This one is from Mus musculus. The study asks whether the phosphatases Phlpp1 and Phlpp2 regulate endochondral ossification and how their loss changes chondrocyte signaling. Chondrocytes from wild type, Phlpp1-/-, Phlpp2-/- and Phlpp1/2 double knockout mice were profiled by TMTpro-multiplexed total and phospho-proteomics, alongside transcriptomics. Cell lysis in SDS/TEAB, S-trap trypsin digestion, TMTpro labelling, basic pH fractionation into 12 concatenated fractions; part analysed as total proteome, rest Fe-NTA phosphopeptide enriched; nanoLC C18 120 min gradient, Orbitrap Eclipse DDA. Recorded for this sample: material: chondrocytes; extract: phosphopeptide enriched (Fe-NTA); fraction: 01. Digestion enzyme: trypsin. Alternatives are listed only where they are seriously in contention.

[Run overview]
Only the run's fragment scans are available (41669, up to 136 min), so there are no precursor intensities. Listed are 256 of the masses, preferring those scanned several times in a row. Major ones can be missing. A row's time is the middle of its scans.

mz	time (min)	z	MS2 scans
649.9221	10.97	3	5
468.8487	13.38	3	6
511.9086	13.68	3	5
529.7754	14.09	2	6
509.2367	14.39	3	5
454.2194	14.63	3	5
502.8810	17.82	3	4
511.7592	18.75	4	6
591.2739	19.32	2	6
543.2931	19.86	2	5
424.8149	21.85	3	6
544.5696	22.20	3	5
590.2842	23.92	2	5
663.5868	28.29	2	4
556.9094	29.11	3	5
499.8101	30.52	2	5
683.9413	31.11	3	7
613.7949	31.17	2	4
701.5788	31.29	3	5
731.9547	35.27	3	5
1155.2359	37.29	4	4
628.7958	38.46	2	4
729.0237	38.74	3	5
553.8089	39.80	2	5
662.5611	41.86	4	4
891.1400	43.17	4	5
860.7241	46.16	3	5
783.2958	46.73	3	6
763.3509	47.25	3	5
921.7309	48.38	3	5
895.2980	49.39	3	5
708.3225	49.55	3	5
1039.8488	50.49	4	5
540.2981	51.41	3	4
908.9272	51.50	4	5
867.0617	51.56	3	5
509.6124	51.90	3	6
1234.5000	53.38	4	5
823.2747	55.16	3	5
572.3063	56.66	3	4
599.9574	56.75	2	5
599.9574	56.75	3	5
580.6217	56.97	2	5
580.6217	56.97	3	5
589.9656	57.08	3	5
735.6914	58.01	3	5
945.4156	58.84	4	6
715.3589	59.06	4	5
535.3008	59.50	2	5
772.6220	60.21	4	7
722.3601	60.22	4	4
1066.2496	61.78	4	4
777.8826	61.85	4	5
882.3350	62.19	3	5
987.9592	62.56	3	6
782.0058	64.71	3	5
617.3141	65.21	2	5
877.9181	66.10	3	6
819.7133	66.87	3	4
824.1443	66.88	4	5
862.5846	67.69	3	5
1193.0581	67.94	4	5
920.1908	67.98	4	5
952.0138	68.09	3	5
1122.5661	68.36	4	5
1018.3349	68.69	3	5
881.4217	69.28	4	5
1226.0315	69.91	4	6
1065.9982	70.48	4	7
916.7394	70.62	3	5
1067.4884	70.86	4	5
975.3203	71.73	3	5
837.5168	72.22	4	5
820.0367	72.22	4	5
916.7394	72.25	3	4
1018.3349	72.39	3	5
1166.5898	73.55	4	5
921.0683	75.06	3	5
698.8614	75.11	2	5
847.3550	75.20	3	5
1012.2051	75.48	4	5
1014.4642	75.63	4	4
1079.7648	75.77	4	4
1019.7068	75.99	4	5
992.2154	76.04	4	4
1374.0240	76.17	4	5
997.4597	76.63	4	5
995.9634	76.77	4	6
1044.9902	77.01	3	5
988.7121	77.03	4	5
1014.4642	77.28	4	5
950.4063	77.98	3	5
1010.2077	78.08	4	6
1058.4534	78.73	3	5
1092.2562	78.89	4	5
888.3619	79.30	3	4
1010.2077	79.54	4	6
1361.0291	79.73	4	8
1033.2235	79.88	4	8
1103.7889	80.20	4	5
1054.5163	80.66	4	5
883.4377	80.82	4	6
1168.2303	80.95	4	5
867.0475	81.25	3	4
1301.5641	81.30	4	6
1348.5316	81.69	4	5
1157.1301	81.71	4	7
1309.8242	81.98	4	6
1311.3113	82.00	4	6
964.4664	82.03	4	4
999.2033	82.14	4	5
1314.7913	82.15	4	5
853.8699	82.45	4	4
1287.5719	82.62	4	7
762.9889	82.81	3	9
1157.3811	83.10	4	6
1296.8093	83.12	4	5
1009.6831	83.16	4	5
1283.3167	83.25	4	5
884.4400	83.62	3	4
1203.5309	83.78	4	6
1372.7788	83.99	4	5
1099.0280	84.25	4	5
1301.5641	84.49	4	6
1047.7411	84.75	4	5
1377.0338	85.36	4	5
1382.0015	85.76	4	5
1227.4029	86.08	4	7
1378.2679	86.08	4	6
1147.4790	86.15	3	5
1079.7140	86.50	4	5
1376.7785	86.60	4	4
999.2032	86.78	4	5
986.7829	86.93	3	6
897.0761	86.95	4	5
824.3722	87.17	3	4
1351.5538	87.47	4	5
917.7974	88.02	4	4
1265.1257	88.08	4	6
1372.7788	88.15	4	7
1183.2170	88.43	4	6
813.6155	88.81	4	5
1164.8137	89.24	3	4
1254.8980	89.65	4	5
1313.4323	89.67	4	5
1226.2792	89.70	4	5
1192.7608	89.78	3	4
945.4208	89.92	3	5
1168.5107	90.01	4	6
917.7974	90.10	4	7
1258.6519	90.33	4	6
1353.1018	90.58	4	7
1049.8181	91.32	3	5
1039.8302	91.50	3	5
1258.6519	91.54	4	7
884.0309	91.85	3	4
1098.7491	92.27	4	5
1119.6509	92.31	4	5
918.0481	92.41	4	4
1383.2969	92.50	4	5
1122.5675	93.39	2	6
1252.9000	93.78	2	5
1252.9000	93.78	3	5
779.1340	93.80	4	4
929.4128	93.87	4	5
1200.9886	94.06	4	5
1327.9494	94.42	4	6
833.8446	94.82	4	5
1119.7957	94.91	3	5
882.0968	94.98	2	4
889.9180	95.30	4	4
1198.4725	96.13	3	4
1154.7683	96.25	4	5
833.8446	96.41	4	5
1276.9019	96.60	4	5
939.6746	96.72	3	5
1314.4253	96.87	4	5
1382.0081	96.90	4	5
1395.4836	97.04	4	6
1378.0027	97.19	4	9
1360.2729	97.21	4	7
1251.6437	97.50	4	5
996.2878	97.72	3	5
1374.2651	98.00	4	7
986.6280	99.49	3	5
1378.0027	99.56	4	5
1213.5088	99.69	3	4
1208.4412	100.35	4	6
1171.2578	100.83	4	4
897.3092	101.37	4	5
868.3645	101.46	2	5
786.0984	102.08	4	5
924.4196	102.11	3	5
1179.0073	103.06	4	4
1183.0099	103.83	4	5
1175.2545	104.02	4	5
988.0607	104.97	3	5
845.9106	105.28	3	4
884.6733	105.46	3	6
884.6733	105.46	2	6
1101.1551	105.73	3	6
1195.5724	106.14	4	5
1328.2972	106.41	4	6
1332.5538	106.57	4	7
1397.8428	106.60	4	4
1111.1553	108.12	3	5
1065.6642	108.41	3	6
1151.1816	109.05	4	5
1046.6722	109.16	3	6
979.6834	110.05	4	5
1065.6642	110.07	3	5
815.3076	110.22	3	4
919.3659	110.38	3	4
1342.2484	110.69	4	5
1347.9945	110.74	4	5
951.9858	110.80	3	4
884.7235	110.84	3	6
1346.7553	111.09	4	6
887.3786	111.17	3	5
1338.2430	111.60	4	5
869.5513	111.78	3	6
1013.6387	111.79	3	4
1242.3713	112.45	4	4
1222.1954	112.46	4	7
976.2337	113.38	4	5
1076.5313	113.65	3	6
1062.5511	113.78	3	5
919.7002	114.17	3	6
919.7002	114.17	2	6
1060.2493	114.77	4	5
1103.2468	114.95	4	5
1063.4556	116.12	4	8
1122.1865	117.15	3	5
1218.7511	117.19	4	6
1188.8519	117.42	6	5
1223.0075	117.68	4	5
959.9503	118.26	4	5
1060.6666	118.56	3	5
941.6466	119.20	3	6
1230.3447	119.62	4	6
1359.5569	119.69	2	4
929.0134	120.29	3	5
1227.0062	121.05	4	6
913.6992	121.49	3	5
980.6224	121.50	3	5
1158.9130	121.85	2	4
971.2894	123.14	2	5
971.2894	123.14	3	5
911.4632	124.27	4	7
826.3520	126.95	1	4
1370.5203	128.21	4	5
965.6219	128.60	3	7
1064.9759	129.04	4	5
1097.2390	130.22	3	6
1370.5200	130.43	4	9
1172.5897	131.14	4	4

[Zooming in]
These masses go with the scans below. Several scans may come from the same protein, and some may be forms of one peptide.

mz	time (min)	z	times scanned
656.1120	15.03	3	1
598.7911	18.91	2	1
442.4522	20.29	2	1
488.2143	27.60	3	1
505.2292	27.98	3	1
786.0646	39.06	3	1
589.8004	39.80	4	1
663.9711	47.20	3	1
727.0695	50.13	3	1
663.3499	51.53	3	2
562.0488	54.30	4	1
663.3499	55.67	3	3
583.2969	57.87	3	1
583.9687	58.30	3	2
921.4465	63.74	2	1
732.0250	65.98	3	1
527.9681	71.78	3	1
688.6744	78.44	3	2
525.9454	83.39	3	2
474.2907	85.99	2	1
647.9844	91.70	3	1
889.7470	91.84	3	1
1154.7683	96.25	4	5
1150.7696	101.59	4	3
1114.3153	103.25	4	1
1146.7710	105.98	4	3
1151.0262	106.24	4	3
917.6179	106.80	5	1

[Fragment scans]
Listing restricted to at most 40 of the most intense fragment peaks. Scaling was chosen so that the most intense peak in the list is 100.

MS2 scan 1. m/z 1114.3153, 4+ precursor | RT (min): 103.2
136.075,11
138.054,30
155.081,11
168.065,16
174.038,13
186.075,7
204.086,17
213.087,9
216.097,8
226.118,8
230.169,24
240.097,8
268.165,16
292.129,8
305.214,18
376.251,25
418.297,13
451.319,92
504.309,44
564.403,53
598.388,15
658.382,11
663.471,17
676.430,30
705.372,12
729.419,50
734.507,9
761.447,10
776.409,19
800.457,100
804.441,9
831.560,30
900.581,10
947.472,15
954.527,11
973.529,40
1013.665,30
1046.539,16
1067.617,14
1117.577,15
Ions assigned: 451.319 = y1+, 564.403 = y2+, 663.471 = y3+, 734.507 = y4+, 831.560 = y5+, 376.251 = b1+, 504.309 = b2+, 658.382 = b4+, 729.419 = b5+, 800.457 = b6+, 954.527 = b8+, 1067.617 = b9+, 900.581 = y6-H3PO4+, 1013.665 = y7-H3PO4+, 155.081 = internal PG, 216.097 = internal QS, 226.118 = internal QP, 268.165 = internal PGL, 292.129 = internal YQ, 136.075 = imm. Y, 305.214 = tag ion
Proposed sequence: (+304.21)-AQPGAAPGLYQQSAEGSSGQSTATNSQSYTIIS(+79.97)PAVLK(+304.21) (highly likely)
From: RNA-binding protein 10 (Rbm10, Q99KG3)

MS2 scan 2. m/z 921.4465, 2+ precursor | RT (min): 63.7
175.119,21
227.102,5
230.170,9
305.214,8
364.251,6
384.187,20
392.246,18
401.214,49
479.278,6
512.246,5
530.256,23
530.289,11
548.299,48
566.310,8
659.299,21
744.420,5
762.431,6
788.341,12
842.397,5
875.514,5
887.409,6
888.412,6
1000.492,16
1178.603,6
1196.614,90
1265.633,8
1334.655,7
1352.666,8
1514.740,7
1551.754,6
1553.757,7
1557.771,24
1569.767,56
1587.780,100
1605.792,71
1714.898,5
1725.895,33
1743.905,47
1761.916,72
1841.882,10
Ions assigned: 175.119 = y1+, 401.214 = y3+, 530.256 = y4+, 659.299 = y5+, 788.341 = y6+, 887.409 = y7+, 1000.492 = y8+, 1196.614 = y10+, 392.246 = b1+, 479.278 = b2+, 842.397 = b5+, 384.187 = y3-NH3+, 512.246 = y4-H2O+, 1178.603 = y10-H2O+, 1265.633 = y11-H3PO4+, 1352.666 = y12-H3PO4+, 548.299 = b3-H3PO4+, 744.420 = b5-H3PO4+, 364.251 = a1+, 1841.882 = precursor+, 227.102 = internal EP, 305.214 = tag ion, 888.412 = y7+ 13C
Proposed sequence: (+304.21)-SSS(+79.97)PVLVEEEPER (almost certain)
From: Phosphatase and actin regulator 4 (Phactr4, Q501J7)

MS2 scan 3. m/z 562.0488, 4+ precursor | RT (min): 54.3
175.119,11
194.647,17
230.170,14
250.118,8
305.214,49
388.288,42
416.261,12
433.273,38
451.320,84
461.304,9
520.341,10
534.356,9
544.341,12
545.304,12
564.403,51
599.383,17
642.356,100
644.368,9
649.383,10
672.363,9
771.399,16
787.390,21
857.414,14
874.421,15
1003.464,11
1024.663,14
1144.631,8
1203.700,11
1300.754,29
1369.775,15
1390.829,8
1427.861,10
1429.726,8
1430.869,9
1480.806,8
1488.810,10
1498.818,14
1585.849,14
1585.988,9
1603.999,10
Ions assigned: 175.119 = y1+, 416.261 = y3+, 545.304 = y4+, 642.356 = y5+, 771.399 = y6+, 1203.700 = y7+, 1300.754 = y8+, 649.383 = b3+, 1369.775 = y9-H3PO4+, 1498.818 = y10-H3PO4+, 1585.849 = y11-H3PO4+, 544.341 = b2-H2O+, 534.356 = a2+, 305.214 = tag ion
Proposed sequence: (+42.01)-SK(+304.21)SES(+79.97)PK(+304.21)EPEQLR (highly likely)
From: Heterogeneous nuclear ribonucleoprotein A1 (Hnrnpa1, P49312)

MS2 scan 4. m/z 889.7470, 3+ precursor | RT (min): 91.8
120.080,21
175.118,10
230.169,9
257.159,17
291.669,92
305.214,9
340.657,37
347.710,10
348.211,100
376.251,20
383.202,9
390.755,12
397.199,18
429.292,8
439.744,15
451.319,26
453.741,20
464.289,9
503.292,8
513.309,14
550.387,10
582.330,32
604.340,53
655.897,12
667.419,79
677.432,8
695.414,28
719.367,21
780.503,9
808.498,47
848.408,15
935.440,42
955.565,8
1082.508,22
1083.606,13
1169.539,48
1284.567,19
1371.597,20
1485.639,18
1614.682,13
Ions assigned: 175.118 = y1+, 503.292 = y5+, 604.340 = y6+, 719.367 = y7+, 848.408 = y8+, 935.440 = y9+, 1082.508 = y10+, 1169.539 = y11+, 1284.567 = y12+, 1371.597 = y13+, 1485.639 = y14+, 1614.682 = y15+, 376.251 = b1+, 513.309 = b2+, 257.159 = b2++, 340.657 = b3++, 397.199 = b4++, 453.741 = b5++, 582.330 = b3-H3PO4+, 291.669 = b3-H3PO4++, 695.414 = b4-H3PO4+, 348.211 = b4-H3PO4++, 808.498 = b5-H3PO4+, 955.565 = b6-H3PO4+, 120.080 = imm. F, 305.214 = tag ion
Proposed sequence: (+304.21)-AHS(+79.97)LLFENSDSFSEDTGTLGR (almost certain)
From: Phosphatase and actin regulator 4 (Phactr4, Q501J7)

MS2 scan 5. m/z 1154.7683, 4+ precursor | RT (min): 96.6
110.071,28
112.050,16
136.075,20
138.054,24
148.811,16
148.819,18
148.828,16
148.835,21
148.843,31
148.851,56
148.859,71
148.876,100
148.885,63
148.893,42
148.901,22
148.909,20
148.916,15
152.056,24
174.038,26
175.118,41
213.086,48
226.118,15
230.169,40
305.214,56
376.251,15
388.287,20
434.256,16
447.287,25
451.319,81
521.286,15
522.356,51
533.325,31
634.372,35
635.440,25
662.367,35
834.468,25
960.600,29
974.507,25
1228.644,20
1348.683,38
Ions assigned: 451.319 = y1+, 522.356 = y2+, 635.440 = y3+, 960.600 = y6+, 533.325 = b2+, 662.367 = b3+, 974.507 = b6+, 634.372 = a3+, 110.071 = imm. H, 136.075 = imm. Y, 305.214 = tag ion
Proposed sequence: (+304.21)-IDEPNTPY(+79.97)HNM(+15.99)IGDDEDAYSDSEGNEVM(+15.99)TPDILAK(+304.21) (less likely); alternatively (+304.21)-IDEPNTPYHNM(+15.99)IGDDEDAYSDSEGNEVM(+15.99)T(+79.97)PDILAK(+304.21) (less likely); alternatively (+304.21)-IDEPNTPYHNM(+15.99)IGDDEDAY(+79.97)SDSEGNEVM(+15.99)TPDILAK(+304.21) (less likely)
The peaks do not settle the modification site.
From: Protein phosphatase inhibitor 2 (Ppp1r2, Q9DCL8), if the peptide is right

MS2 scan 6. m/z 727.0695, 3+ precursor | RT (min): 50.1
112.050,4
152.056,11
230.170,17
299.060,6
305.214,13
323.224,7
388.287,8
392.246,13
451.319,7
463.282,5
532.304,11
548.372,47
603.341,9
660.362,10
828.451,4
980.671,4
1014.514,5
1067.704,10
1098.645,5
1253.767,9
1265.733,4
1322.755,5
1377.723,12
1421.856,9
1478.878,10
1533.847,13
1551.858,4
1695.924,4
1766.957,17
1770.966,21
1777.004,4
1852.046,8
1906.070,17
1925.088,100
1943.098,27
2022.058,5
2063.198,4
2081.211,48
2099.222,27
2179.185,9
Ions assigned: 451.319 = y1+, 548.372 = y2+, 980.671 = y3+, 1067.704 = y4+, 1253.767 = y6+, 1421.856 = y8+, 1478.878 = y9+, 392.246 = b1+, 463.282 = b2+, 532.304 = b3-H3PO4+, 603.341 = b4-H3PO4+, 660.362 = b5-H3PO4+, 828.451 = b7-H3PO4+, 1014.514 = b9-H3PO4+, 1533.847 = b11-H3PO4+, 2179.185 = precursor+, 305.214 = tag ion
Proposed sequence: (+304.21)-SAS(+79.97)AGPAGESK(+304.21)PK(+304.21) (almost certain)
From: E3 ubiquitin-protein ligase RNF10 (Rnf10, Q3UIW5)

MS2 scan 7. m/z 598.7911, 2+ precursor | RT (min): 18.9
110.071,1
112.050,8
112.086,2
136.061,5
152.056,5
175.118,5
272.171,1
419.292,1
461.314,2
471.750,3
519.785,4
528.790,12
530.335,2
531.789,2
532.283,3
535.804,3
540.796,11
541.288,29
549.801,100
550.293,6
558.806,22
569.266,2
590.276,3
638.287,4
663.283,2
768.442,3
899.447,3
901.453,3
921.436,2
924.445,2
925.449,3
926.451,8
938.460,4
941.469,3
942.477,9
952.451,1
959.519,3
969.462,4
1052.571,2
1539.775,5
Ions assigned: 175.118 = y1+, 569.266 = y5+, 461.314 = b1+, 638.287 = y6-H3PO4+, 530.335 = b2-H3PO4+, 549.801 = precursor-H3PO4++, 590.276 = precursor-NH3++, 112.086 = imm. R-NH3
Proposed sequence: (+304.21)-RS(+79.97)YSGSR (highly likely)
From: Serine/arginine-rich splicing factor 6 (Srsf6, Q3TWW8)

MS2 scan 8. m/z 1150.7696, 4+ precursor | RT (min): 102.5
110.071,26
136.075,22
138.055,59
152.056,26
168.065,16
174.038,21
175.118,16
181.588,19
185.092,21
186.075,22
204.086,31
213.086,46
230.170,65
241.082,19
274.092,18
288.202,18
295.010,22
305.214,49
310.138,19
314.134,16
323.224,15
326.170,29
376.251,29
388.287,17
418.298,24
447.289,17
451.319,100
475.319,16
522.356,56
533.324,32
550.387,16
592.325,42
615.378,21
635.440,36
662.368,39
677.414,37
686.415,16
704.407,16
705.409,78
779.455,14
Ions assigned: 451.319 = y1+, 522.356 = y2+, 635.440 = y3+, 418.298 = b1+, 533.324 = b2+, 662.368 = b3+, 314.134 = internal TPD, 326.170 = internal PDI, 110.071 = imm. H, 136.075 = imm. Y, 305.214 = tag ion
Proposed sequence: (+304.21)-IDEPNT(+79.97)PYHNMIGDDEDAYSDSEGNEVM(+15.99)TPDILAK(+304.21) (less likely); alternatively (+304.21)-IDEPNT(+79.97)PYHNM(+15.99)IGDDEDAYSDSEGNEVMTPDILAK(+304.21) (less likely)
The peaks do not settle the modification site.
From: Protein phosphatase inhibitor 2 (Ppp1r2, Q9DCL8), if the peptide is right

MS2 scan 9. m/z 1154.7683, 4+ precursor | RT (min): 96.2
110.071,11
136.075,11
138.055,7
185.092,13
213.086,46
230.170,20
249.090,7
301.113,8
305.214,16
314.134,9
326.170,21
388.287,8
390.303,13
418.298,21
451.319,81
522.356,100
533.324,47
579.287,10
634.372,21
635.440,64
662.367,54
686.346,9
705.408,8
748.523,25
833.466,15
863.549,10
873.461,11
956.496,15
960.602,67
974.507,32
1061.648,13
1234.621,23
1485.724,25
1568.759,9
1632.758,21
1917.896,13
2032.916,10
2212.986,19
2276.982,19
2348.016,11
Ions assigned: 451.319 = y1+, 522.356 = y2+, 635.440 = y3+, 748.523 = y4+, 863.549 = y5+, 960.602 = y6+, 1061.648 = y7+, 418.298 = b1+, 533.324 = b2+, 662.367 = b3+, 873.461 = b5+, 974.507 = b6+, 1234.621 = b8+, 686.346 = b9++, 1485.724 = b10+, 1632.758 = b11+, 1917.896 = b14+, 2032.916 = b15+, 2276.982 = b17+, 2348.016 = b18+, 956.496 = b6-H2O+, 1568.759 = b11-CH4SO+, 2212.986 = b17-CH4SO+, 390.303 = a1+, 634.372 = a3+, 185.092 = internal PD-CO, 213.086 = internal PD, 249.090 = internal M(+15.99)T, 301.113 = internal EGN, 314.134 = internal TPD, 326.170 = internal PDI, 110.071 = imm. H, 136.075 = imm. Y, 305.214 = tag ion
Proposed sequence: (+304.21)-IDEPNTPYHNM(+15.99)IGDDEDAYS(+79.97)DSEGNEVM(+15.99)TPDILAK(+304.21) (about even); alternatively (+304.21)-IDEPNTPYHNM(+15.99)IGDDEDAYSDS(+79.97)EGNEVM(+15.99)TPDILAK(+304.21) (about even)
The peaks do not settle the modification site.
From: Protein phosphatase inhibitor 2 (Ppp1r2, Q9DCL8)

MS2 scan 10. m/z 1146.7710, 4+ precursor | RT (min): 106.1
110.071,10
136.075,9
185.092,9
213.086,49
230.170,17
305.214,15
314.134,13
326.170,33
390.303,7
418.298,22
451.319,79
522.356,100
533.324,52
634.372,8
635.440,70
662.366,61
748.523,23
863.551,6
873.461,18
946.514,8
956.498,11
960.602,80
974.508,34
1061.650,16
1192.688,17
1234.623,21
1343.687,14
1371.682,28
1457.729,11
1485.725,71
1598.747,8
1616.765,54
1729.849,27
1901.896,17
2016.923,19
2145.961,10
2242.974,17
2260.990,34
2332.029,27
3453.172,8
Ions assigned: 451.319 = y1+, 522.356 = y2+, 635.440 = y3+, 748.523 = y4+, 863.551 = y5+, 960.602 = y6+, 1061.650 = y7+, 1192.688 = y8+, 418.298 = b1+, 533.324 = b2+, 662.366 = b3+, 873.461 = b5+, 974.508 = b6+, 1234.623 = b8+, 1371.682 = b9+, 1485.725 = b10+, 1616.765 = b11+, 1729.849 = b12+, 1901.896 = b14+, 2016.923 = b15+, 2145.961 = b16+, 2260.990 = b17+, 2332.029 = b18+, 956.498 = b6-H2O+, 1598.747 = b11-H2O+, 2242.974 = b17-H2O+, 390.303 = a1+, 634.372 = a3+, 946.514 = a6+, 1343.687 = a9+, 1457.729 = a10+, 185.092 = internal PD-CO, 213.086 = internal PD, 314.134 = internal TPD, 326.170 = internal PDI, 110.071 = imm. H, 136.075 = imm. Y, 305.214 = tag ion
Proposed sequence: (+304.21)-IDEPNTPYHNMIGDDEDAYSDS(+79.97)EGNEVMTPDILAK(+304.21) (about even); alternatively (+304.21)-IDEPNTPYHNMIGDDEDAYS(+79.97)DSEGNEVMTPDILAK(+304.21) (about even)
The peaks do not settle the modification site.
From: Protein phosphatase inhibitor 2 (Ppp1r2, Q9DCL8)

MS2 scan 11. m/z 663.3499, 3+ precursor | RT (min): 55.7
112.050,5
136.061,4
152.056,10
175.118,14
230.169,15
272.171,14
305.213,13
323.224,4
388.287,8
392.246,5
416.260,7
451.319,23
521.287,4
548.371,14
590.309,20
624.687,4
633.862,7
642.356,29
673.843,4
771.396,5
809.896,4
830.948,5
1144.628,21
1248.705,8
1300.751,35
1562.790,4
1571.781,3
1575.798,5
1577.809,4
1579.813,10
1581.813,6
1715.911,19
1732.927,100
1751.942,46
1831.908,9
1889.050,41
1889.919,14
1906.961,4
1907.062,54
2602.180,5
Compared with scan 3, the neutral mass is about 257.14 Da lighter. The peaks in common include scan 3's y1+, y3+, y5+, y6+ and y8+. Moved by the same mass: that scan's b3+ to 392.246 (b1+ here).
Ions assigned: 175.118 = y1+, 416.260 = y3+, 642.356 = y5+, 771.396 = y6+, 1300.751 = y8+, 392.246 = b1+, 521.287 = b2+, 673.843 = b6++, 590.309 = b3-H3PO4+, 1248.705 = b6-H3PO4+, 305.213 = tag ion
Proposed sequence: (+304.21)-SES(+79.97)PK(+304.21)EPEQLR (almost certain)
From: Heterogeneous nuclear ribonucleoprotein A1 (Hnrnpa1, P49312)

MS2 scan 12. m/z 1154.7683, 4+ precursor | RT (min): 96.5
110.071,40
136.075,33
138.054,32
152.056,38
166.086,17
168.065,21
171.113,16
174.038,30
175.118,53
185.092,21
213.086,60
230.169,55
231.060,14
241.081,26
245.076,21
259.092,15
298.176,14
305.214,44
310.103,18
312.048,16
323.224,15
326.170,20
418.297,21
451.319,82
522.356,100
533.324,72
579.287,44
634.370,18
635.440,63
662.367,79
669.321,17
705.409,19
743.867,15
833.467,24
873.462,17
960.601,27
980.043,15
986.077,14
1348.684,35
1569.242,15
Ions assigned: 451.319 = y1+, 522.356 = y2+, 635.440 = y3+, 960.601 = y6+, 418.297 = b1+, 533.324 = b2+, 662.367 = b3+, 873.462 = b5+, 634.370 = a3+, 171.113 = internal IG, 185.092 = internal PD-CO, 213.086 = internal PD, 231.060 = internal DD, 245.076 = internal DE, 326.170 = internal PDI, 110.071 = imm. H, 136.075 = imm. Y, 305.214 = tag ion
Proposed sequence: (+304.21)-IDEPNT(+79.97)PYHNM(+15.99)IGDDEDAYSDSEGNEVM(+15.99)TPDILAK(+304.21) (about even); alternatively (+304.21)-IDEPNTPYHNM(+15.99)IGDDEDAYSDSEGNEVM(+15.99)T(+79.97)PDILAK(+304.21) (less likely); alternatively (+304.21)-IDEPNTPY(+79.97)HNM(+15.99)IGDDEDAYSDSEGNEVM(+15.99)TPDILAK(+304.21) (less likely)
The peaks do not settle the modification site.
From: Protein phosphatase inhibitor 2 (Ppp1r2, Q9DCL8), if the peptide is right

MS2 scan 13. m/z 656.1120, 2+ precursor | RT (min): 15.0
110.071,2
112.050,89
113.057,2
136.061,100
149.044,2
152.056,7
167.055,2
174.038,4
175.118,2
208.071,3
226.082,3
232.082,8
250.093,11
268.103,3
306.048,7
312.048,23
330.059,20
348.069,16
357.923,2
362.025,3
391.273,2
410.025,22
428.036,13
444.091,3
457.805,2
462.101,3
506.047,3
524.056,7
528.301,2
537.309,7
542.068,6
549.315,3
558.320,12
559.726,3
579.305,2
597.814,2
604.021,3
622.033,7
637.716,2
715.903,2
Ions assigned: -
Proposed sequence: unidentified

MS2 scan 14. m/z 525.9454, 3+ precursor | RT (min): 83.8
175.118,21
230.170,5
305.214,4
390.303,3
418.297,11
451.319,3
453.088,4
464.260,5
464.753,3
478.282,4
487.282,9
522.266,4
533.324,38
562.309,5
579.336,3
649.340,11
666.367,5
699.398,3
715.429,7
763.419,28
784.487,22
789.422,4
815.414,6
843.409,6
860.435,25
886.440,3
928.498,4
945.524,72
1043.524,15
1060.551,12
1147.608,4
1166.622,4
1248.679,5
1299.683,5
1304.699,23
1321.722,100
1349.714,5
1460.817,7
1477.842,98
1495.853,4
Ions assigned: -
Proposed sequence: not identified

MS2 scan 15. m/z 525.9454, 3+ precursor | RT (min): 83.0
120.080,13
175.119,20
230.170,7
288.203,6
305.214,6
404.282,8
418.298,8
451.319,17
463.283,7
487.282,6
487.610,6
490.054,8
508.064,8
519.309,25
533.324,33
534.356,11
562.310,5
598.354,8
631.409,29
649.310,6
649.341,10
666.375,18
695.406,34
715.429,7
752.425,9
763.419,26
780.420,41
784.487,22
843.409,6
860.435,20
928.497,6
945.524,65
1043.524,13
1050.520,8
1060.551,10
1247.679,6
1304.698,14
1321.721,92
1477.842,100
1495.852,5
Ions assigned: -
Proposed sequence: unknown

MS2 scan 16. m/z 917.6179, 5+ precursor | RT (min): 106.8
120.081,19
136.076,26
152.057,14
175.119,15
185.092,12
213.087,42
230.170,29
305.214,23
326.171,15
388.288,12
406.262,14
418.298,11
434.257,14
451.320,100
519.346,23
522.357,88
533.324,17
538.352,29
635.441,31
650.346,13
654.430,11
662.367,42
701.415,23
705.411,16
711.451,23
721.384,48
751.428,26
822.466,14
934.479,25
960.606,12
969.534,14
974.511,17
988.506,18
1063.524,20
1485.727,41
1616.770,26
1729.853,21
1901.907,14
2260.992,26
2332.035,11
Ions assigned: 451.320 = y1+, 522.357 = y2+, 635.441 = y3+, 960.606 = y6+, 418.298 = b1+, 533.324 = b2+, 662.367 = b3+, 974.511 = b6+, 1485.727 = b10+, 1616.770 = b11+, 1729.853 = b12+, 1901.907 = b14+, 2260.992 = b17+, 2332.035 = b18+, 185.092 = internal PD-CO, 213.087 = internal PD, 326.171 = internal PDI, 136.076 = imm. Y, 305.214 = tag ion
Proposed sequence: (+304.21)-IDEPNTPYHNMIGDDEDAYSDSEGNEVMT(+79.97)PDILAK(+304.21) (more likely than not); alternatively (+304.21)-IDEPNTPYHNMIGDDEDAYS(+79.97)DSEGNEVMTPDILAK(+304.21) (less likely); alternatively (+304.21)-IDEPNTPYHNMIGDDEDAYSDS(+79.97)EGNEVMTPDILAK(+304.21) (less likely)
The peaks do not settle the modification site.
From: Protein phosphatase inhibitor 2 (Ppp1r2, Q9DCL8)

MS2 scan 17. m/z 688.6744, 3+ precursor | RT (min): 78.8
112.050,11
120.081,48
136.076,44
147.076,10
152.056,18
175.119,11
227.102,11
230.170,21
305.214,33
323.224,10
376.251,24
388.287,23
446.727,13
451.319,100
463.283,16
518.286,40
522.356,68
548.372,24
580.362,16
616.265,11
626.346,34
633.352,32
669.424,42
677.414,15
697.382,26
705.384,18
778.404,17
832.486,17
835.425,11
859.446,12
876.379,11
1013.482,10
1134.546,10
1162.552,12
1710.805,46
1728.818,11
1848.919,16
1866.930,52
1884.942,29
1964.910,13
Ions assigned: 451.319 = y1+, 522.356 = y2+, 669.424 = y3+, 832.486 = y4+, 616.265 = b3+, 876.379 = b5+, 518.286 = b3-H3PO4+, 778.404 = b5-H3PO4+, 835.425 = b6-H3PO4+, 1134.546 = b10-H3PO4+, 120.081 = imm. F, 136.076 = imm. Y, 305.214 = tag ion
Proposed sequence: (+304.21)-SS(+79.97)GPYGGGGQYFAK(+304.21) (about even); alternatively (+304.21)-S(+79.97)SGPYGGGGQYFAK(+304.21) (less likely)
The peaks do not settle the modification site.
From: Heterogeneous nuclear ribonucleoprotein A1 (Hnrnpa1, P49312)

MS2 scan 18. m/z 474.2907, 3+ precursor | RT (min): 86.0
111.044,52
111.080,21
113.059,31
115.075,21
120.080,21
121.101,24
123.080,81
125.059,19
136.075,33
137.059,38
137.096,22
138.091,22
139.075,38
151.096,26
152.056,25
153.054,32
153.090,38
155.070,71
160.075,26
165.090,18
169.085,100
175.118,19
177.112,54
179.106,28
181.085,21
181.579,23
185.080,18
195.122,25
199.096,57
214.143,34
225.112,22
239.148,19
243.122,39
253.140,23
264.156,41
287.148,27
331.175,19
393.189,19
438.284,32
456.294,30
Ions assigned: -
Proposed sequence: none found

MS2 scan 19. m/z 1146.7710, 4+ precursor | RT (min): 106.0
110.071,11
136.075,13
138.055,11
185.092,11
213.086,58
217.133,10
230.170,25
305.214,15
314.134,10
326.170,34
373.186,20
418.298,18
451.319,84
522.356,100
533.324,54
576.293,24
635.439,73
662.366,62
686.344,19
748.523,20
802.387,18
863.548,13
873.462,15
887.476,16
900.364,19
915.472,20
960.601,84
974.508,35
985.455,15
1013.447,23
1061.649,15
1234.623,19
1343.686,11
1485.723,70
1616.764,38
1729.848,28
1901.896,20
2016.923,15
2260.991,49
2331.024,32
Ions assigned: 451.319 = y1+, 522.356 = y2+, 635.439 = y3+, 748.523 = y4+, 863.548 = y5+, 960.601 = y6+, 1061.649 = y7+, 418.298 = b1+, 533.324 = b2+, 662.366 = b3+, 873.462 = b5+, 974.508 = b6+, 1234.623 = b8+, 686.344 = b9++, 1485.723 = b10+, 1616.764 = b11+, 1729.848 = b12+, 1901.896 = b14+, 2016.923 = b15+, 2260.991 = b17+, 185.092 = internal PD-CO, 213.086 = internal PD, 314.134 = internal TPD, 326.170 = internal PDI, 110.071 = imm. H, 136.075 = imm. Y, 305.214 = tag ion
Proposed sequence: (+304.21)-IDEPNTPYHNMIGDDEDAYS(+79.97)DSEGNEVMTPDILAK(+304.21) (about even); alternatively (+304.21)-IDEPNTPYHNMIGDDEDAYSDS(+79.97)EGNEVMTPDILAK(+304.21) (about even); alternatively (+304.21)-IDEPNTPYHNMIGDDEDAYSDSEGNEVMT(+79.97)PDILAK(+304.21) (less likely)
The peaks do not settle the modification site.
From: Protein phosphatase inhibitor 2 (Ppp1r2, Q9DCL8)

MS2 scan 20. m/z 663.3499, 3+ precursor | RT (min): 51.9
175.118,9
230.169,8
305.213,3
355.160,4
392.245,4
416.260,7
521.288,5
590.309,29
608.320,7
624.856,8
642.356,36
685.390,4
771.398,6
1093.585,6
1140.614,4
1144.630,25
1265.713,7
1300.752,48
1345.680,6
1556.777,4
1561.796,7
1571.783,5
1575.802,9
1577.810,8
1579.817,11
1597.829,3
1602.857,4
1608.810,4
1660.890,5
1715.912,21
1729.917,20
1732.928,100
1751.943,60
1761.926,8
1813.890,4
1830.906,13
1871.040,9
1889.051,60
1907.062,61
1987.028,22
Same precursor as scan 11, but 4 min earlier. Recurring here: scan 11's b1+, b2+, y1+, y3+, y5+, y6+ and y8+.
Ions assigned: 175.118 = y1+, 416.260 = y3+, 642.356 = y5+, 771.398 = y6+, 1300.752 = y8+, 392.245 = b1+, 521.288 = b2+, 685.390 = y9-H3PO4++, 590.309 = b3-H3PO4+, 624.856 = b6-H3PO4++, 1602.857 = b9-H3PO4+, 355.160 = internal PEQ, 305.213 = tag ion
Proposed sequence: (+304.21)-SES(+79.97)PK(+304.21)EPEQLR (almost certain)
From: Heterogeneous nuclear ribonucleoprotein A1 (Hnrnpa1, P49312)

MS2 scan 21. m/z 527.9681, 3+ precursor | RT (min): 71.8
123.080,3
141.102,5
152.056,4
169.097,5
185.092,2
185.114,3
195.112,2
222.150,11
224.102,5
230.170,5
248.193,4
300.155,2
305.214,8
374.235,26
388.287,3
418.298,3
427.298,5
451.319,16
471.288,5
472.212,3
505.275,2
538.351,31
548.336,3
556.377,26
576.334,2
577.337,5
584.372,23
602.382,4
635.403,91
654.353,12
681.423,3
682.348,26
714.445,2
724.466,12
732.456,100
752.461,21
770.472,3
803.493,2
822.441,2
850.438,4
Ions assigned: 451.319 = y1+, 538.351 = y2+, 635.403 = y3+, 732.456 = y4+, 803.493 = y5+, 472.212 = b1+, 682.348 = b3+, 850.438 = b5+, 714.445 = y4-H2O+, 471.288 = b2-H3PO4+, 584.372 = b3-H3PO4+, 681.423 = b4-H3PO4+, 752.461 = b5-H3PO4+, 654.353 = a3+, 822.441 = a5+, 141.102 = internal PA-CO, 169.097 = internal PA, 185.092 = internal PS, 195.112 = internal PP, 305.214 = tag ion
Proposed sequence: (+304.21)-S(+79.97)PLPAPPSK(+304.21) (almost certain)
From: Serine/arginine-rich splicing factor 6 (Srsf6, Q3TWW8)

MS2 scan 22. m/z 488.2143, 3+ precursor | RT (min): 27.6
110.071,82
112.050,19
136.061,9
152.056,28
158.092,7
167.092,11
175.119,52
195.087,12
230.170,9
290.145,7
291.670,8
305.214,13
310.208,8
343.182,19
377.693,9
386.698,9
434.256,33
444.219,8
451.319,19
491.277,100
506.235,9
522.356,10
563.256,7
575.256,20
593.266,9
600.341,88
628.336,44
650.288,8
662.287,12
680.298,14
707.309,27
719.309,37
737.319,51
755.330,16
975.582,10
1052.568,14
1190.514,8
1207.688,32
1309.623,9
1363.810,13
Ions assigned: 175.119 = y1+, 290.145 = y2+, 434.256 = b1+, 491.277 = b2+, 628.336 = b3+, 343.182 = b4++, 386.698 = b5++, 158.092 = y1-NH3+, 506.235 = y4-H3PO4+, 593.266 = y5-H3PO4+, 680.298 = y6-H3PO4+, 737.319 = y7-H3PO4+, 377.693 = b5-H2O++, 600.341 = a3+, 167.092 = internal GH-CO, 195.087 = internal GH, 110.071 = imm. H, 305.214 = tag ion
Proposed sequence: (+304.21)-EGHGSSS(+79.97)FDR (more likely than not); alternatively (+304.21)-EGHGSS(+79.97)SFDR (less likely)
The peaks do not settle the modification site.
From: Pre-mRNA-splicing factor 38B (Prpf38b, Q80SY5)

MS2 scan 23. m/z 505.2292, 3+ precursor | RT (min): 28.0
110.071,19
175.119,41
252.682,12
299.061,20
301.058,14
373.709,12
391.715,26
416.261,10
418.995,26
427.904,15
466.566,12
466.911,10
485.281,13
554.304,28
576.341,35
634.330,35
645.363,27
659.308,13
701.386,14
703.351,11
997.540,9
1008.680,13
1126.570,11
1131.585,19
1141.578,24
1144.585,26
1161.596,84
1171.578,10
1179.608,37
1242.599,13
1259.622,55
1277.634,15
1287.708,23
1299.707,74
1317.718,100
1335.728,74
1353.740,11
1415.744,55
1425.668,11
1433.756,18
Ions assigned: 175.119 = y1+, 416.261 = y3+, 576.341 = b2+, 485.281 = y4-H3PO4+, 645.363 = b3-H3PO4+, 373.709 = b4-H3PO4++
Proposed sequence: (+304.21)-RDS(+79.97)TSS(+79.97)LQR (about even); alternatively (+304.21)-RDST(+79.97)SS(+79.97)LQR (less likely); alternatively (+304.21)-RDSTS(+79.97)S(+79.97)LQR (less likely)
The peaks do not settle the modification site.
From: Inactive rhomboid protein 1 (Rhbdf1, Q6PIX5), if the peptide is right

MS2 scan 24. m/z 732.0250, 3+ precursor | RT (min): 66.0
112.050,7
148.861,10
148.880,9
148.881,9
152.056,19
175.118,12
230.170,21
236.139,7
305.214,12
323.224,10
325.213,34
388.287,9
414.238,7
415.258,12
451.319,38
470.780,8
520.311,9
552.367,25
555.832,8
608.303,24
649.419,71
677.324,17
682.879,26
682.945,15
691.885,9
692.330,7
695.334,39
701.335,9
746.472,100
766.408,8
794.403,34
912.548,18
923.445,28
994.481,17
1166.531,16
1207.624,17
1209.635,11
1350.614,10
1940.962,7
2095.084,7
Ions assigned: 451.319 = y1+, 552.367 = y2+, 649.419 = y3+, 325.213 = y3++, 746.472 = y4+, 608.303 = b3+, 695.334 = b4+, 794.403 = b5+, 923.445 = b6+, 994.481 = b7+, 1166.531 = b9+, 415.258 = y5-H3PO4++, 677.324 = b4-H2O+, 1350.614 = b11-H3PO4+, 766.408 = a5+, 305.214 = tag ion
Proposed sequence: (+304.21)-GMDSVEAGDTT(+79.97)PPTK(+304.21) (highly likely); alternatively (+304.21)-GMDSVEAGDT(+79.97)TPPTK(+304.21) (less likely)
The peaks do not settle the modification site.
From: Phosphatase and actin regulator 4 (Phactr4, Q501J7)

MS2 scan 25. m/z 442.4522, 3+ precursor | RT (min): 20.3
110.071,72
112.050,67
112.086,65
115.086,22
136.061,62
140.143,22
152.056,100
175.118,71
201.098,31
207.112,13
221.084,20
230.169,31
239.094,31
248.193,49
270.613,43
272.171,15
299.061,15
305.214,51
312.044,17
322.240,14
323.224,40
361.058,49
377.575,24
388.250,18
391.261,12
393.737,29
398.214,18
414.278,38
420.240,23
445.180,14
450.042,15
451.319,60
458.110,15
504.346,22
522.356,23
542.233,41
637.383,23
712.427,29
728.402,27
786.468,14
Ions assigned: -
Proposed sequence: none found

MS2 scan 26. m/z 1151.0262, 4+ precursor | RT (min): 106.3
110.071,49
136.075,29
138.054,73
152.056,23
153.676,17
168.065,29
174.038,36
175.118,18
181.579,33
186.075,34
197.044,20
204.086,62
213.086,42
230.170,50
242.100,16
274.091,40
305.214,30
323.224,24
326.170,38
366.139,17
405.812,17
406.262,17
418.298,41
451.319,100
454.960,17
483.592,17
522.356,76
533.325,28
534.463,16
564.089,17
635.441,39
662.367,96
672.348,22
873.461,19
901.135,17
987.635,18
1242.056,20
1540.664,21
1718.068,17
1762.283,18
Ions assigned: 451.319 = y1+, 522.356 = y2+, 635.441 = y3+, 418.298 = b1+, 533.325 = b2+, 662.367 = b3+, 873.461 = b5+, 326.170 = internal PDI, 110.071 = imm. H, 136.075 = imm. Y, 305.214 = tag ion
Proposed sequence: (+304.21)-IDEPNT(+79.97)PYHNMIGDDEDAYSDSEGNEVM(+15.99)TPDILAK(+304.21) isolated at M+1 (less likely); alternatively (+304.21)-IDEPNT(+79.97)PYHNM(+15.99)IGDDEDAYSDSEGNEVMTPDILAK(+304.21) isolated at M+1 (less likely)
The peaks do not settle the modification site.
From: Protein phosphatase inhibitor 2 (Ppp1r2, Q9DCL8), if the peptide is right

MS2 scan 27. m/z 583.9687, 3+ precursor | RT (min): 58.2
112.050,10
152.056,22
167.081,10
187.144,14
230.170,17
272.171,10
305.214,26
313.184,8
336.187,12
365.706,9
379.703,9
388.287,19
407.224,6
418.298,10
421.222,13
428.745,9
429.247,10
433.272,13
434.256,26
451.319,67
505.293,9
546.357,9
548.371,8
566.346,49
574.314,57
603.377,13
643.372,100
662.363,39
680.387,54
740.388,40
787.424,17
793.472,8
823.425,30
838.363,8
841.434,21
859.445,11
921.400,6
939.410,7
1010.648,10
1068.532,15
Ions assigned: 451.319 = y1+, 566.346 = y2+, 680.387 = y3+, 793.472 = y4+, 434.256 = b1+, 505.293 = b2+, 574.314 = b3-H3PO4+, 838.363 = b5-H2O+, 859.445 = b6-H3PO4+, 939.410 = b6-H2O+, 305.214 = tag ion
Proposed sequence: (+304.21)-EAS(+79.97)PSTLNDK(+304.21) (almost certain)
From: Ataxin-1 (Atxn1, P54254)

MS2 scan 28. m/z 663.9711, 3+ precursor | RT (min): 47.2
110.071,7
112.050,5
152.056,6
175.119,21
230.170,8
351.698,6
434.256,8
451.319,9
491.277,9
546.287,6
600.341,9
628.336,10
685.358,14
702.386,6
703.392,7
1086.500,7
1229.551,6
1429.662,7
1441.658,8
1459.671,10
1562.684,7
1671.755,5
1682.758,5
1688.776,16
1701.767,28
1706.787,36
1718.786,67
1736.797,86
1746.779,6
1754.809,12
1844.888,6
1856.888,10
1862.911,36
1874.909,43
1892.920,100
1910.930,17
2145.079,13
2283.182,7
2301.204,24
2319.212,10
Ions assigned: 175.119 = y1+, 546.287 = y4+, 702.386 = y5+, 351.698 = y5++, 434.256 = b1+, 491.277 = b2+, 628.336 = b3+, 685.358 = b4+, 600.341 = a3+, 110.071 = imm. H
Proposed sequence: (+304.21)-EGHGS(+79.97)SSFDRELER (less likely); alternatively (+304.21)-EGHGSS(+79.97)SFDRELER (less likely); alternatively (+304.21)-EGHGSSS(+79.97)FDRELER (less likely)
The peaks do not settle the modification site.
From: Pre-mRNA-splicing factor 38B (Prpf38b, Q80SY5)

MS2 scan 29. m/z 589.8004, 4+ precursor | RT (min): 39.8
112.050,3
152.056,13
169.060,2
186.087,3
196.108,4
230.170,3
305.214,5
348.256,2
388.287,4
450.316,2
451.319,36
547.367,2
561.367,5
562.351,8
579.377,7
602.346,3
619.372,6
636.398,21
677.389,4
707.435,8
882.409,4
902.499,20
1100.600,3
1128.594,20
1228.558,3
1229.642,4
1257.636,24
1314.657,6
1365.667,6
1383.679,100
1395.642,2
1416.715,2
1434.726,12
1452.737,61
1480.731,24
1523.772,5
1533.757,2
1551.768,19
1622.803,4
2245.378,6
Ions assigned: 451.319 = y1+, 579.377 = y2+, 636.398 = y3+, 707.435 = y4+, 677.389 = b3+, 902.499 = b5+, 1128.594 = b7+, 1257.636 = b8+, 1314.657 = b9+, 561.367 = y2-H2O+, 562.351 = y2-NH3+, 619.372 = y3-NH3+, 1383.679 = b10-H3PO4+, 1480.731 = b11-H3PO4+, 1551.768 = b12-H3PO4+, 1622.803 = b13-H3PO4+, 1100.600 = a7+, 1229.642 = a8+, 186.087 = internal GQ, 305.214 = tag ion
Proposed sequence: (+304.21)-RSEPQPEEGS(+79.97)PAAGQK(+304.21) (almost certain)
From: DNA (cytosine-5)-methyltransferase 3A (Dnmt3a, O88508)

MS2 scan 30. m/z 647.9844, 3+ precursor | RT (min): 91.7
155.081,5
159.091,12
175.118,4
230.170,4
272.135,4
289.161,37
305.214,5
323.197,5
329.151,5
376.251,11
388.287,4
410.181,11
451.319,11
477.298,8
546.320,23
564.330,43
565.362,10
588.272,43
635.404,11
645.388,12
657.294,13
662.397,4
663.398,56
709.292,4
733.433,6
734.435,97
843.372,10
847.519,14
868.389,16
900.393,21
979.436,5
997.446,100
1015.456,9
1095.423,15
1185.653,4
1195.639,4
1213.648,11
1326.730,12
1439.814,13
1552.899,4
Ions assigned: 175.118 = y1+, 289.161 = y2+, 588.272 = y5+, 1095.423 = y9+, 376.251 = b1+, 477.298 = b2+, 564.330 = b3+, 663.398 = b4+, 734.435 = b5+, 847.519 = b6+, 272.135 = y2-NH3+, 657.294 = y6-H3PO4+, 329.151 = y6-H3PO4++, 843.372 = y7-H3PO4+, 900.393 = y8-H3PO4+, 997.446 = y9-H3PO4+, 546.320 = b3-H2O+, 645.388 = b4-H2O+, 635.404 = a4+, 155.081 = internal PG, 159.091 = imm. W, 305.214 = tag ion
Proposed sequence: (+304.21)-ATSVALPGWS(+79.97)PSDNR (almost certain)
From: Serine/threonine-protein kinase N2 (Pkn2, Q8BWW9)

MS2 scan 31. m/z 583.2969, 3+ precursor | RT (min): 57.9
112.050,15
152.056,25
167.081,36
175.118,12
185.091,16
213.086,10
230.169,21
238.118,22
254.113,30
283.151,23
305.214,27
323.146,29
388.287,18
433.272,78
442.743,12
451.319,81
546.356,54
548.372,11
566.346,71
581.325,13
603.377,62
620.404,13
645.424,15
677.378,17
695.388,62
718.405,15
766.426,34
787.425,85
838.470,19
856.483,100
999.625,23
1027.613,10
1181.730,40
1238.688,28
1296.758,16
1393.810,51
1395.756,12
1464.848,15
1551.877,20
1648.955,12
Ions assigned: 451.319 = y1+, 566.346 = y2+, 695.388 = y3+, 766.426 = y4+, 433.272 = b1+, 546.356 = b2+, 603.377 = b3+, 718.405 = b4+, 677.378 = y3-H2O+, 787.425 = b5-H3PO4+, 305.214 = tag ion
Proposed sequence: (+304.21)-QLGDS(+79.97)PAEDK(+304.21) (almost certain)
From: Zinc finger protein 703 (Znf703, P0CL69)

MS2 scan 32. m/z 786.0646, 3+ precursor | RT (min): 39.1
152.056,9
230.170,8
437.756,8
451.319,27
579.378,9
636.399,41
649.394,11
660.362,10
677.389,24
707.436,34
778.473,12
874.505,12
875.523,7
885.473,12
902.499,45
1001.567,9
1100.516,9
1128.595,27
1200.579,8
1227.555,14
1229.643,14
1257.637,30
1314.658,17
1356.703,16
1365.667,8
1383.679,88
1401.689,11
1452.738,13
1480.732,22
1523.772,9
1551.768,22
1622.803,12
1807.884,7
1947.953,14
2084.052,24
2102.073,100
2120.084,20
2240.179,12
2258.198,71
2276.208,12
The same neutral mass as scan 29, at another charge. Recurring here: scan 29's b5+, b7+, b8+, b9+, y1+, y2+, y3+ and y4+.
Ions assigned: 451.319 = y1+, 579.378 = y2+, 636.399 = y3+, 707.436 = y4+, 778.473 = y5+, 875.523 = y6+, 677.389 = b3+, 902.499 = b5+, 1128.595 = b7+, 1257.637 = b8+, 1314.658 = b9+, 1001.567 = y8-H3PO4+, 1356.703 = y11-H3PO4+, 660.362 = b3-NH3+, 885.473 = b5-NH3+, 1383.679 = b10-H3PO4+, 1480.732 = b11-H3PO4+, 1551.768 = b12-H3PO4+, 1622.803 = b13-H3PO4+, 1807.884 = b15-H3PO4+, 649.394 = a3+, 874.505 = a5+, 1229.643 = a8+
Proposed sequence: (+304.21)-RSEPQPEEGS(+79.97)PAAGQK(+304.21) (almost certain)
From: DNA (cytosine-5)-methyltransferase 3A (Dnmt3a, O88508)

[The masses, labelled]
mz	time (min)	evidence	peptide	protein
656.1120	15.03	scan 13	not assigned	-
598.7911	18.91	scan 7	(+304.21)-RS(+79.97)YSGSR	Srsf6
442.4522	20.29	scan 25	not assigned	-
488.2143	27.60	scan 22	(+304.21)-EGHGSSS(+79.97)FDR (site uncertain)	Prpf38b
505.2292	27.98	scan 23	(+304.21)-RDS(+79.97)TSS(+79.97)LQR (only a guess)	Rhbdf1, if the peptide is right
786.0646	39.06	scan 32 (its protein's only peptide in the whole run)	(+304.21)-RSEPQPEEGS(+79.97)PAAGQK(+304.21)	Dnmt3a (rests on one peptide)
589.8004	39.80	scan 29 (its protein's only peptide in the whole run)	(+304.21)-RSEPQPEEGS(+79.97)PAAGQK(+304.21)	Dnmt3a (rests on one peptide)
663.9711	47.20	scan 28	(+304.21)-EGHGS(+79.97)SSFDRELER (site uncertain)	Prpf38b
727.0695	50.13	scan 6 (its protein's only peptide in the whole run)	(+304.21)-SAS(+79.97)AGPAGESK(+304.21)PK(+304.21)	Rnf10 (rests on one peptide)
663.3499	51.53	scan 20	(+304.21)-SES(+79.97)PK(+304.21)EPEQLR	Hnrnpa1
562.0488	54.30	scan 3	(+42.01)-SK(+304.21)SES(+79.97)PK(+304.21)EPEQLR	Hnrnpa1
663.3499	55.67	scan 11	(+304.21)-SES(+79.97)PK(+304.21)EPEQLR	Hnrnpa1
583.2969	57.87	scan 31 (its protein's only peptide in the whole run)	(+304.21)-QLGDS(+79.97)PAEDK(+304.21)	Znf703 (rests on one peptide)
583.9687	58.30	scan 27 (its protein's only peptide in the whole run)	(+304.21)-EAS(+79.97)PSTLNDK(+304.21)	Atxn1 (rests on one peptide)
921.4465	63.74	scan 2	(+304.21)-SSS(+79.97)PVLVEEEPER	Phactr4
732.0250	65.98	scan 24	(+304.21)-GMDSVEAGDTT(+79.97)PPTK(+304.21) (site uncertain)	Phactr4
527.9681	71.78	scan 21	(+304.21)-S(+79.97)PLPAPPSK(+304.21)	Srsf6
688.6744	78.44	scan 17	(+304.21)-SS(+79.97)GPYGGGGQYFAK(+304.21) (site uncertain)	Hnrnpa1
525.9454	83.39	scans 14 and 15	not assigned	-
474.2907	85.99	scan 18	not assigned	-
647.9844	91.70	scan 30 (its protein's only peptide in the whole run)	(+304.21)-ATSVALPGWS(+79.97)PSDNR	Pkn2 (rests on one peptide)
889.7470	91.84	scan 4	(+304.21)-AHS(+79.97)LLFENSDSFSEDTGTLGR	Phactr4
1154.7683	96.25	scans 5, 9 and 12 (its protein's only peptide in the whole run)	(+304.21)-IDEPNTPYHNM(+15.99)IGDDEDAYS(+79.97)DSEGNEVM(+15.99)TPDILAK(+304.21) (site uncertain)	Ppp1r2 (rests on one peptide)
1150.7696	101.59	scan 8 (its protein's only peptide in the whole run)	(+304.21)-IDEPNT(+79.97)PYHNMIGDDEDAYSDSEGNEVM(+15.99)TPDILAK(+304.21) (only a guess)	Ppp1r2, if the peptide is right (rests on one peptide)
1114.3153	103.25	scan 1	(+304.21)-AQPGAAPGLYQQSAEGSSGQSTATNSQSYTIIS(+79.97)PAVLK(+304.21)	Rbm10
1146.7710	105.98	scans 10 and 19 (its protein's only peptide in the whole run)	(+304.21)-IDEPNTPYHNMIGDDEDAYSDS(+79.97)EGNEVMTPDILAK(+304.21) (site uncertain)	Ppp1r2 (rests on one peptide)
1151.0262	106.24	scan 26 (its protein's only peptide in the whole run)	(+304.21)-IDEPNT(+79.97)PYHNMIGDDEDAYSDSEGNEVM(+15.99)TPDILAK(+304.21) isolated at M+1 (only a guess)	Ppp1r2, if the peptide is right (rests on one peptide)
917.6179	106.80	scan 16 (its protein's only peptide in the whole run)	(+304.21)-IDEPNTPYHNMIGDDEDAYSDSEGNEVMT(+79.97)PDILAK(+304.21) (site uncertain)	Ppp1r2 (rests on one peptide)

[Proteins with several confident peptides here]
- Scans 2, 4 and 24: 3 peptides of Phosphatase and actin regulator 4 (Phactr4, Q501J7). These scans cover residues 18-32, 116-128 and 434-454 of its 694 residues.
- Scans 3, 11, 17 and 20: 3 peptides of Heterogeneous nuclear ribonucleoprotein A1 (Hnrnpa1, P49312). These scans cover residues 2-14 and 285-298 of its 320 residues.
- Scans 7 and 21: 2 peptides of Serine/arginine-rich splicing factor 6 (Srsf6, Q3TWW8). These scans cover residues 189-195 and 303-311 of its 339 residues.
- Scans 22 and 28: 2 peptides of Pre-mRNA-splicing factor 38B (Prpf38b, Q80SY5). These scans cover residues 285-298 of its 542 residues.